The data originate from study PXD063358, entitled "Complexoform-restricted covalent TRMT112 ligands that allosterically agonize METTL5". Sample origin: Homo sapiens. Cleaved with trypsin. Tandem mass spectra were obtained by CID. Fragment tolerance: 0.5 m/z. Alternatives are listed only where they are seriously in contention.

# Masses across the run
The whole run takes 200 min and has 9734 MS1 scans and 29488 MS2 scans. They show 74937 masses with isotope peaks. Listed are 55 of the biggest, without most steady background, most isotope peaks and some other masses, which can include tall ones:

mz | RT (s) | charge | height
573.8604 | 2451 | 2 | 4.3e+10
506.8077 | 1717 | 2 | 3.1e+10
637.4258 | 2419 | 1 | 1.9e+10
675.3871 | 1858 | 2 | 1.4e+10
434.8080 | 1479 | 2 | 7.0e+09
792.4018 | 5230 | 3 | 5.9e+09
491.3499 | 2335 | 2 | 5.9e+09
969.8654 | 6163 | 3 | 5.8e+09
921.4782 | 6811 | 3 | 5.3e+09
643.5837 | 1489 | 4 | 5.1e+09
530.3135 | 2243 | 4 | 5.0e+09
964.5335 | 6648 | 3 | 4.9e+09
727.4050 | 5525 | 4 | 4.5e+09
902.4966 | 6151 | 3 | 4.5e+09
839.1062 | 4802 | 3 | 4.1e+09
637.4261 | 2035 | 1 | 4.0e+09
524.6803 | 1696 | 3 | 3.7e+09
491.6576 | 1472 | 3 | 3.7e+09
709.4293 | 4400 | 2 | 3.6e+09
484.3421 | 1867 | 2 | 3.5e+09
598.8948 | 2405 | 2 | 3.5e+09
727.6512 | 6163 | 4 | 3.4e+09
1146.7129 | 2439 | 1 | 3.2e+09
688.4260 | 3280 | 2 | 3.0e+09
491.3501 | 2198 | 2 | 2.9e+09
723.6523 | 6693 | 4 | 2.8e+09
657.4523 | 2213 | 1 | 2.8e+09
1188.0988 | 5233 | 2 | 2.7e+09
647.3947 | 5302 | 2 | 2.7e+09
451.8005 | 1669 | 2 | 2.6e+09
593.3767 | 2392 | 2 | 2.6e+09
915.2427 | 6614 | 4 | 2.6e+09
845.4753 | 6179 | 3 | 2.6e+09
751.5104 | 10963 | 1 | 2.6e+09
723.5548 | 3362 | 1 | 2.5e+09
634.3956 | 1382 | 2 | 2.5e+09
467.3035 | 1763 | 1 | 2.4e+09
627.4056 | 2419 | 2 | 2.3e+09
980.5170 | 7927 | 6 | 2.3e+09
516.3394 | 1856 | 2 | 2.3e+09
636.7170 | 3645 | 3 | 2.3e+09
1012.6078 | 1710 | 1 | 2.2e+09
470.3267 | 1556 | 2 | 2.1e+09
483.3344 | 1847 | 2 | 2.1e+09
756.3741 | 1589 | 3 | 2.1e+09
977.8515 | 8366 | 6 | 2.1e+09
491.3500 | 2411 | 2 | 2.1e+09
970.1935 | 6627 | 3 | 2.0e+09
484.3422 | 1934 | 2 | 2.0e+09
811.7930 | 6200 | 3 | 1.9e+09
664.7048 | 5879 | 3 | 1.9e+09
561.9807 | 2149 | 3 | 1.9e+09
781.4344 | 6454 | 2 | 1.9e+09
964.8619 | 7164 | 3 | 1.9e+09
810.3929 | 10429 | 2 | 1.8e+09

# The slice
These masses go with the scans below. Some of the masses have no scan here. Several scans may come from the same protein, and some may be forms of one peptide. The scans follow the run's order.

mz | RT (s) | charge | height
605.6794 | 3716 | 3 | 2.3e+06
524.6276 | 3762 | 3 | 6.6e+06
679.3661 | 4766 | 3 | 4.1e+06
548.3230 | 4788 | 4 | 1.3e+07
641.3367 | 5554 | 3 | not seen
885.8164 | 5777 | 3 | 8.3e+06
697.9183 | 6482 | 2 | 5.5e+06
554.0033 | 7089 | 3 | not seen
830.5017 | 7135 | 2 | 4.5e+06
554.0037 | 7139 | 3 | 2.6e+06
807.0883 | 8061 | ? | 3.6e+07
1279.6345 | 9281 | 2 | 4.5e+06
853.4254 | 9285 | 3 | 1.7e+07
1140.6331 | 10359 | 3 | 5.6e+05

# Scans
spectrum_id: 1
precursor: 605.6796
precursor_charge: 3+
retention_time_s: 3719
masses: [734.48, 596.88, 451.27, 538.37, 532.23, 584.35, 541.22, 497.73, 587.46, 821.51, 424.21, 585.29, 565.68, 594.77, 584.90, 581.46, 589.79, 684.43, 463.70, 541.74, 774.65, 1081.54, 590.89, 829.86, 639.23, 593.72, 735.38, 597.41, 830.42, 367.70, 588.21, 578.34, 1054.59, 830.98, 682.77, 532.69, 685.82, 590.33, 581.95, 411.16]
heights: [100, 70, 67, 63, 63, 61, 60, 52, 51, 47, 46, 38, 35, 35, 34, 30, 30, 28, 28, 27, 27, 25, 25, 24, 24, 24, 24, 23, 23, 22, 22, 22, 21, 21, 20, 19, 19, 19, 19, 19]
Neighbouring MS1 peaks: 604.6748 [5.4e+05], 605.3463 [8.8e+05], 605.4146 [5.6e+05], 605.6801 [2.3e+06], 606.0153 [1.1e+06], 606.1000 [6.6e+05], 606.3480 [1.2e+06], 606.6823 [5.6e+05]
Explained peaks:
* 451.27 = y_1 +K[TMTpro]
* 538.37 = y_2 +S
* 734.48 = y_4 +PV
* 367.70 = y_4 2+
* 821.51 = y_5 +S
* 411.16 = y_5 2+
* 684.43 = b_3 +[TMTpro]-IEH
* 424.21 = b_4 2+ +Y
* 497.73 = b_5 2+ +F
* 1081.54 = b_6 +S
* 541.22 = b_6 2+
* 589.79 = b_7 2+ +P
* 639.23 = b_8 2+ +V
* 682.77 = b_9 2+ +S
* 735.38 = y_4 M+1
Leading candidate: [TMTpro]-IEHYFSPVSK[TMTpro]
Estimated confidence: 0.99
Source protein: Serine protease FAM111A (FAM111A, Q96PZ2)

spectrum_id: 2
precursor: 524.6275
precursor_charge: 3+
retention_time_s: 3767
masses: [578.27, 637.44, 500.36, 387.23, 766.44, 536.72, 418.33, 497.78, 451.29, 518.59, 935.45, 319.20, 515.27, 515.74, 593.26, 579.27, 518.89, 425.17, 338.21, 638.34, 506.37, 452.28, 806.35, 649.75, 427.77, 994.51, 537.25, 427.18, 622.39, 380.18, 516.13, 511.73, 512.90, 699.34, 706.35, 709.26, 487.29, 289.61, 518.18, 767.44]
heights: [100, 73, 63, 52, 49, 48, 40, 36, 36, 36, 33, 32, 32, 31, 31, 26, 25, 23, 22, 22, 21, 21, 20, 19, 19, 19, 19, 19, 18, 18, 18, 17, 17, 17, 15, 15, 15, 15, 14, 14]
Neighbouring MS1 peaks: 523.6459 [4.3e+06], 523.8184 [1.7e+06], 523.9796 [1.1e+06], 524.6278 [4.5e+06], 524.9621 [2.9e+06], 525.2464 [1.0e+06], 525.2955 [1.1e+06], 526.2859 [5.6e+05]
Explained peaks:
* 387.23 = y_3 +LVR
* 500.36 = y_4 +I
* 637.44 = y_5 +H
* 319.20 = y_5 2+
* 766.44 = y_6 +E
* 994.51 = y_8 +PM
* 497.78 = y_8 2+
* 418.33 = b_1 +[TMTpro]-I
* 578.27 = b_2 +C[Carbamidomethyl]
* 289.61 = b_2 2+
* 338.21 = b_3 2+ +P
* 806.35 = b_4 +M
* 935.45 = b_5 +E
* 536.72 = b_6 2+ +H
* 593.26 = b_7 2+ +I
* 649.75 = b_8 2+ +L
* 699.34 = b_9 2+ +V
* 518.59 = p-H2O 3+
* 579.27 = b_2 M+1
* 638.34 = y_5 M+1
* 767.44 = y_6 M+1
Leading candidate: [TMTpro]-IC[Carbamidomethyl]PMEHILVR
Estimated confidence: 0.99
Source protein: Condensin-2 complex subunit G2 (NCAPG2, Q86XI2)

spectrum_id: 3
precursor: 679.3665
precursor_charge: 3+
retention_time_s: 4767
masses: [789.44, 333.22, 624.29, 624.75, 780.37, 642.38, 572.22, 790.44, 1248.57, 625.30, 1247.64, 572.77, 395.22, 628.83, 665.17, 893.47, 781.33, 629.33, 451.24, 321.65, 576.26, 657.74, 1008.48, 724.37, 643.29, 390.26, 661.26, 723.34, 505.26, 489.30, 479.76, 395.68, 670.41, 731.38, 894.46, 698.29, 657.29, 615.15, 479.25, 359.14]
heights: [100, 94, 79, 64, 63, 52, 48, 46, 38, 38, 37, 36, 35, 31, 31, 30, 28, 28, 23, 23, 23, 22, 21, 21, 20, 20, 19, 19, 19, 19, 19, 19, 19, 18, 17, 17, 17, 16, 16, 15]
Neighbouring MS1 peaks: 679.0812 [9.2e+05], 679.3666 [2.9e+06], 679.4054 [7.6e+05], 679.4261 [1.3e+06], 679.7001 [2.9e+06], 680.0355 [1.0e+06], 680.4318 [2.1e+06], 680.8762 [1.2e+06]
Explained peaks:
* 489.30 = y_4
* 576.26 = y_5 +S
* 723.34 = y_6 +F
* 780.37 = y_7 +G
* 893.47 = y_8 +L
* 1008.48 = y_9 +D
* 1247.64 = y_12 +PAA
* 624.29 = y_12 2+
* 698.29 = y_13 2+ +F
* 642.38 = b_3 +[TMTpro]-ISH
* 321.65 = b_3 2+
* 789.44 = b_4 +F
* 395.22 = b_4 2+
* 479.76 = b_6 2+ +PA
* 572.22 = b_8 2+ +AD
* 628.83 = b_9 2+ +L
* 657.74 = b_10 2+ +G
* 731.38 = b_11 2+ +F
* 390.26 = y_3 or a_1
* 643.29 = b_3 M+1
* 781.33 = y_7 M+1
* 790.44 = b_4 M+1
* 894.46 = y_8 M+1
Leading candidate: [TMTpro]-ISHFPAADLGFSVSQR
Estimated confidence: 0.99
Source protein: Abnormal spindle-like microcephaly-associated protein (ASPM, Q8IZT6)

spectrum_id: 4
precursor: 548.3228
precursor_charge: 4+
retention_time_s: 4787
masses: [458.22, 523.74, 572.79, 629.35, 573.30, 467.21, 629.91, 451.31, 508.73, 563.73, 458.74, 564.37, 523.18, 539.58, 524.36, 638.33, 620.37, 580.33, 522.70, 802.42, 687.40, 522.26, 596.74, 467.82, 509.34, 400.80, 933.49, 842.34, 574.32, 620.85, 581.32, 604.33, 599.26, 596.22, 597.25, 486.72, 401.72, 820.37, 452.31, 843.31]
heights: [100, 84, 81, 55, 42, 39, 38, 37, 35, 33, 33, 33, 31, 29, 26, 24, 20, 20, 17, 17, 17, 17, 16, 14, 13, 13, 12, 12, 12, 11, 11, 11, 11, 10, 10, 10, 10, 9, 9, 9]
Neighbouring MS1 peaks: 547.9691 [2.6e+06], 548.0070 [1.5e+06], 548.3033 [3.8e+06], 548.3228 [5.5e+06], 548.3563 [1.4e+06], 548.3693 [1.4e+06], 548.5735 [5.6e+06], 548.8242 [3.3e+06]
Explained peaks:
* 508.73 = y_7 2+
* 572.79 = y_8 2+ +Q
* 629.35 = y_9 2+ +L
* 604.33 = b_3 +[TMTpro]-ADL
* 820.37 = b_5 +ES
* 933.49 = b_6 +L
* 523.74 = b_7 2+ +L
* 638.33 = b_9 2+ +QT
* 802.42 = b_5-H2O
Leading candidate: [TMTpro]-ADLESLLQTPGGK[TMTpro]PR
Estimated confidence: 0.99
Source protein: Condensin-2 complex subunit G2 (NCAPG2, Q86XI2)

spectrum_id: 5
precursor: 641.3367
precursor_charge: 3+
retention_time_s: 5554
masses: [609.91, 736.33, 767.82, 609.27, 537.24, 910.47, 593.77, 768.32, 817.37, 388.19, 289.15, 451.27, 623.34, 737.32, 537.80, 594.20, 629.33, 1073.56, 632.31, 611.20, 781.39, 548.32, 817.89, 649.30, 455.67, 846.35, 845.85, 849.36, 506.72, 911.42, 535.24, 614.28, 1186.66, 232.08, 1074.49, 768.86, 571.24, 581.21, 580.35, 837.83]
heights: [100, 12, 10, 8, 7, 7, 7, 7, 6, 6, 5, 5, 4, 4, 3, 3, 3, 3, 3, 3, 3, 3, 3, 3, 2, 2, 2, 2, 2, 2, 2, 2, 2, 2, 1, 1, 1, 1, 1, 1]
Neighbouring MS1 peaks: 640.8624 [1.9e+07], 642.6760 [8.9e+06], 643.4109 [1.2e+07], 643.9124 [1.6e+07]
Explained peaks:
* 232.08 = y_2 +GR
* 289.15 = y_3 +G
* 388.19 = y_4 +V
* 535.24 = y_5 +M[Oxidation]
* 649.30 = y_6 +N
* 736.33 = y_7 +S
* 849.36 = y_8 +L
* 506.72 = y_9 2+ +Y
* 781.39 = b_4
* 910.47 = b_5 +E
* 1073.56 = b_6 +Y
* 1186.66 = b_7 +L
* 593.77 = b_7 2+
* 767.82 = b_10 2+ +SNM[Oxidation]
* 817.37 = b_11 2+ +V
* 845.85 = b_12 2+ +G
* 632.31 = y_6-NH3
* 737.32 = y_7 M+1
* 911.42 = b_5 M+1
* 1074.49 = b_6 M+1
Leading candidate: [TMTpro]-LYTVEYLSNM[Oxidation]VGGR
Estimated confidence: 0.99
Source protein: Bleomycin hydrolase (BLMH, Q13867)

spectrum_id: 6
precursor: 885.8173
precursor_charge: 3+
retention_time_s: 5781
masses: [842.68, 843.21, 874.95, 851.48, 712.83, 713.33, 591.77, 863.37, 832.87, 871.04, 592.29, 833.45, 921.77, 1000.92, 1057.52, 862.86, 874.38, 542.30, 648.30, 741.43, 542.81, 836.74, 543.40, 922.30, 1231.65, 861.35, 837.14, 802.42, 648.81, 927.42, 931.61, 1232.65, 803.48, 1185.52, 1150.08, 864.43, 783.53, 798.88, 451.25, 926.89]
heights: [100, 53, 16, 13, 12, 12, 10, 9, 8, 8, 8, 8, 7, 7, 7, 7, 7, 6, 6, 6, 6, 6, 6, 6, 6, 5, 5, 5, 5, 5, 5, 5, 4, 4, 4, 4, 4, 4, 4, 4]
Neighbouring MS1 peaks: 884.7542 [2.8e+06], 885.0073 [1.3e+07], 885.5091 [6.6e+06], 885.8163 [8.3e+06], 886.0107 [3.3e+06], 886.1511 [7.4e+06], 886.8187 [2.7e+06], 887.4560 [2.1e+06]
Explained peaks: no assignments
Leading candidate: none found

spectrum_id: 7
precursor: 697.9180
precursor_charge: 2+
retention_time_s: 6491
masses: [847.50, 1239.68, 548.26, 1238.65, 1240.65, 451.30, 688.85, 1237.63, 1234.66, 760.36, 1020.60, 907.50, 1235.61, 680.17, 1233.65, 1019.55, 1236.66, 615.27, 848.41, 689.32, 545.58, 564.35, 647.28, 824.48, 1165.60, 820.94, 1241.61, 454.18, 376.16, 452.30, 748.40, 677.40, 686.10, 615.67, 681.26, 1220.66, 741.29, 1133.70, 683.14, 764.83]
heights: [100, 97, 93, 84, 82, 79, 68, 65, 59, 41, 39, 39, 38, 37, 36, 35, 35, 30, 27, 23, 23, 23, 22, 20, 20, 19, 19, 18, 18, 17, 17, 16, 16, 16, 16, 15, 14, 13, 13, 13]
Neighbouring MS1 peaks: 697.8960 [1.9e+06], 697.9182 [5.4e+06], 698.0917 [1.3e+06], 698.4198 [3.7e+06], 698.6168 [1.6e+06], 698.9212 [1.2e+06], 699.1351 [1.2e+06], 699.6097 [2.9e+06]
Explained peaks:
* 748.40 = y_6
* 847.50 = y_7 +V
* 1019.55 = y_9 +GD
* 376.16 = b_1 +[TMTpro]-A
* 548.26 = b_3 +GD
* 647.28 = b_4 +V
* 760.36 = b_5 +I
* 907.50 = b_6 +F
* 1020.60 = b_7 +L
* 1133.70 = b_8 +L
* 1220.66 = b_9 +S
* 688.85 = p-H2O 2+
* 848.41 = y_7 M+1
Leading candidate: [TMTpro]-AGDVIFLLSR
Estimated confidence: 0.99
Source protein: Neutrophil cytosol factor 4 (NCF4, Q15080)

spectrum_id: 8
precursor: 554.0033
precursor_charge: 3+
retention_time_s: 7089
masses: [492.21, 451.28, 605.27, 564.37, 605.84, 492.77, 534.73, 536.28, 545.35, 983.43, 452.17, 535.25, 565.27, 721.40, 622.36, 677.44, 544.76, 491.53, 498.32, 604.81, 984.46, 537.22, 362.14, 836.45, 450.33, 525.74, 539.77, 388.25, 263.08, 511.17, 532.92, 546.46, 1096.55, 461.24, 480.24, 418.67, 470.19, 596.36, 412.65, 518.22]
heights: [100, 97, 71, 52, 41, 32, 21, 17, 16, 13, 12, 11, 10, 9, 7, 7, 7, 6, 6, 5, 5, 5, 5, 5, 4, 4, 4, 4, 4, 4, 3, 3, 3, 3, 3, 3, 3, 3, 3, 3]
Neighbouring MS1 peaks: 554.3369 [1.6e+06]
Explained peaks:
* 451.28 = y_1 +K[TMTpro]
* 564.37 = y_2 +L
* 677.44 = y_3 +L
* 412.65 = y_4 2+ +M[Oxidation]
* 470.19 = y_5 2+ +D
* 622.36 = b_3 +[TMTpro]-VAF
* 721.40 = b_4 +V
* 836.45 = b_5 +D
* 418.67 = b_5 2+
* 983.43 = b_6 +M[Oxidation]
* 492.21 = b_6 2+
* 1096.55 = b_7 +L
* 605.27 = b_8 2+ +L
* 461.24 = y_5-H2O 2+
* 539.77 = b_7-H2O 2+
* 596.36 = b_8-H2O 2+
* 452.17 = y_1 M+1
* 565.27 = y_2 M+1
* 984.46 = b_6 M+1
Leading candidate: [TMTpro]-VAFVDM[Oxidation]LLK[TMTpro]
Estimated confidence: 0.99
Source protein: Condensin-2 complex subunit G2 (NCAPG2, Q86XI2)

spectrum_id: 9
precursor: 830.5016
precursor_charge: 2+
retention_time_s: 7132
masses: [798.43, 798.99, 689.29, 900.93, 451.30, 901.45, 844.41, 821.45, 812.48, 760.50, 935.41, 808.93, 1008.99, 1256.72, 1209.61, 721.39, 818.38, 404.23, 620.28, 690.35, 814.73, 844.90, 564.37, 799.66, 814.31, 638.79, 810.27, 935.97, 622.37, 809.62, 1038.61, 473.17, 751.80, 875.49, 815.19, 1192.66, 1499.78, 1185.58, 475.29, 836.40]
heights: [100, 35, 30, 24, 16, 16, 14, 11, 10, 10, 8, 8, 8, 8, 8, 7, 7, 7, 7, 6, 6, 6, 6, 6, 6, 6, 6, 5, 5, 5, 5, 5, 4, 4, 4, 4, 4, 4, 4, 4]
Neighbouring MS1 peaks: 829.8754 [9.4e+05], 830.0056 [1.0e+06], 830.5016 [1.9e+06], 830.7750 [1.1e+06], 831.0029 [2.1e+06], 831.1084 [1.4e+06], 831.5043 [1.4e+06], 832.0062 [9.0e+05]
The same neutral mass as scan 8, at another charge. Recurring here: scan 8's b_3, b_4, b_5, y_1 and y_2.
Explained peaks:
* 451.30 = y_1 +K[TMTpro]
* 564.37 = y_2 +L
* 1038.61 = y_6
* 1185.58 = y_7 +F
* 1256.72 = y_8 +A
* 404.23 = b_1 +[TMTpro]-V
* 475.29 = b_2 +A
* 622.37 = b_3 +F
* 721.39 = b_4 +V
* 836.40 = b_5 +D
* 1209.61 = b_8 +M[Oxidation]LL
* 818.38 = b_5-H2O
* 1192.66 = b_8-NH3
* 821.45 = p-H2O 2+
Leading candidate: [TMTpro]-VAFVDM[Oxidation]LLK[TMTpro]
Estimated confidence: 0.99
Source protein: Condensin-2 complex subunit G2 (NCAPG2, Q86XI2)

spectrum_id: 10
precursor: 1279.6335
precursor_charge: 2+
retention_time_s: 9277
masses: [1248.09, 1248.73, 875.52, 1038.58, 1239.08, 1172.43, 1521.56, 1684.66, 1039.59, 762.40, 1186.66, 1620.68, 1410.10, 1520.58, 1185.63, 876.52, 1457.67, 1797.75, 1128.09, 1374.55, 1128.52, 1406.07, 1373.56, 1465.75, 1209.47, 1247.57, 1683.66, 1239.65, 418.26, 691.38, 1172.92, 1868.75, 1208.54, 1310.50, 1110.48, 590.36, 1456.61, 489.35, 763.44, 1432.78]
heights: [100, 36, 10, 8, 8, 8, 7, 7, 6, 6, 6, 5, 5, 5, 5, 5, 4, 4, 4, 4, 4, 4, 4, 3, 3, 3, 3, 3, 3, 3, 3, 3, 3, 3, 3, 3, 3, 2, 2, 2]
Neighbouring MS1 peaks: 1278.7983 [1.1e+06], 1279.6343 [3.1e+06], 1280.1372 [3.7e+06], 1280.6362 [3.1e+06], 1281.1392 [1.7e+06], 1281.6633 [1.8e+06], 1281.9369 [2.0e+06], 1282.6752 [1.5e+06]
Explained peaks:
* 1373.56 = y_11
* 1520.58 = y_12 +F
* 1683.66 = y_13 +Y
* 418.26 = b_1 +[TMTpro]-L
* 489.35 = b_2 +A
* 590.36 = b_3 +T
* 691.38 = b_4 +T
* 762.40 = b_5 +A
* 875.52 = b_6 +L
* 1038.58 = b_7 +Y
* 1185.63 = b_8 +F
* 1432.78 = b_10-NH3
* 763.44 = b_5 M+1
* 876.52 = b_6 M+1
* 1039.59 = b_7 M+1
Leading candidate: [TMTpro]-LATTALYFTYSALEEEM[Oxidation]ER
Estimated confidence: 0.90
Source protein: Heme oxygenase 2 (HMOX2, P30519)

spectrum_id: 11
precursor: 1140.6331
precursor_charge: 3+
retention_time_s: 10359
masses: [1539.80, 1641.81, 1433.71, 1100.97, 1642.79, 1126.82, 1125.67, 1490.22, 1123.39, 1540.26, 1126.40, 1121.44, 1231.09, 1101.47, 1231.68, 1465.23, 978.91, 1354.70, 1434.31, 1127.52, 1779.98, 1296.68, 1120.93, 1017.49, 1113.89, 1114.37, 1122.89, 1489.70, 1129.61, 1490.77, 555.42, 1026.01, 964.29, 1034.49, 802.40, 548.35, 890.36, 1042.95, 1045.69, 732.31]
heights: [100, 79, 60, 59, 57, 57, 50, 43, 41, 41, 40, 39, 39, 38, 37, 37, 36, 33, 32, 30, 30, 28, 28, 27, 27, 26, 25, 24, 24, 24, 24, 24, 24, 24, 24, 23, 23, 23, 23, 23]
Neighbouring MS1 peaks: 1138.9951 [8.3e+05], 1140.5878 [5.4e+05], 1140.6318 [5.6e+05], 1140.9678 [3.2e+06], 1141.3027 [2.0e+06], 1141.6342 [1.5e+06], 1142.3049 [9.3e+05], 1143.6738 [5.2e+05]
Explained peaks:
* 555.42 = y_5
* 1125.67 = y_11
* 890.36 = y_17 2+
* 1231.09 = y_24 2+
* 802.40 = b_6
* 1017.49 = b_9 +ASG
* 1114.37 = b_10 +P
* 1641.81 = b_15
* 1433.71 = b_27 2+
* 1490.22 = b_28 2+ +L
* 1539.80 = b_29 2+ +V
* 1642.79 = b_15 M+1
Leading candidate: [TMTpro]-VAAGAQASGPEGIEVPC[Carbamidomethyl]LLGISAEALVLVAPR
Estimated confidence: 0.60
Source protein: Signal-induced proliferation-associated protein 1 (SIPA1, Q96FS4), if the peptide is right

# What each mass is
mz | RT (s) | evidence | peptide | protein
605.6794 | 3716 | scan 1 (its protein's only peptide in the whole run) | [TMTpro]-IEHYFSPVSK[TMTpro] | FAM111A (rests on one peptide)
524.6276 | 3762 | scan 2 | [TMTpro]-IC[Carbamidomethyl]PMEHILVR | NCAPG2
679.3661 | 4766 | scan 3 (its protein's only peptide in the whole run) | [TMTpro]-ISHFPAADLGFSVSQR | ASPM (rests on one peptide)
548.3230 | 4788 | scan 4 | [TMTpro]-ADLESLLQTPGGK[TMTpro]PR | NCAPG2
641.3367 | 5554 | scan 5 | [TMTpro]-LYTVEYLSNM[Oxidation]VGGR | BLMH
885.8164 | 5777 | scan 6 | no label | -
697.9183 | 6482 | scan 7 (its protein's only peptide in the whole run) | [TMTpro]-AGDVIFLLSR | NCF4 (rests on one peptide)
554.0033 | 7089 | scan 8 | [TMTpro]-VAFVDM[Oxidation]LLK[TMTpro] | NCAPG2
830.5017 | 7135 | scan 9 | [TMTpro]-VAFVDM[Oxidation]LLK[TMTpro] | NCAPG2
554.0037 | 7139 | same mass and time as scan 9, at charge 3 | [TMTpro]-VAFVDM[Oxidation]LLK[TMTpro] | NCAPG2
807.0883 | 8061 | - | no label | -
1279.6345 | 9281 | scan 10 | [TMTpro]-LATTALYFTYSALEEEM[Oxidation]ER | HMOX2
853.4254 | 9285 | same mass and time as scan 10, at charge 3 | [TMTpro]-LATTALYFTYSALEEEM[Oxidation]ER | HMOX2
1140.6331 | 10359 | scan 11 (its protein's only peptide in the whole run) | [TMTpro]-VAAGAQASGPEGIEVPC[Carbamidomethyl]LLGISAEALVLVAPR (uncertain) | SIPA1, if the peptide is right (rests on one peptide)

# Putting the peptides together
- Scans 2, 4, 8 and 9: 3 peptides of Condensin-2 complex subunit G2 (NCAPG2, Q86XI2). These scans cover residues 477-485, 497-506 and 797-811 of its 1143 residues.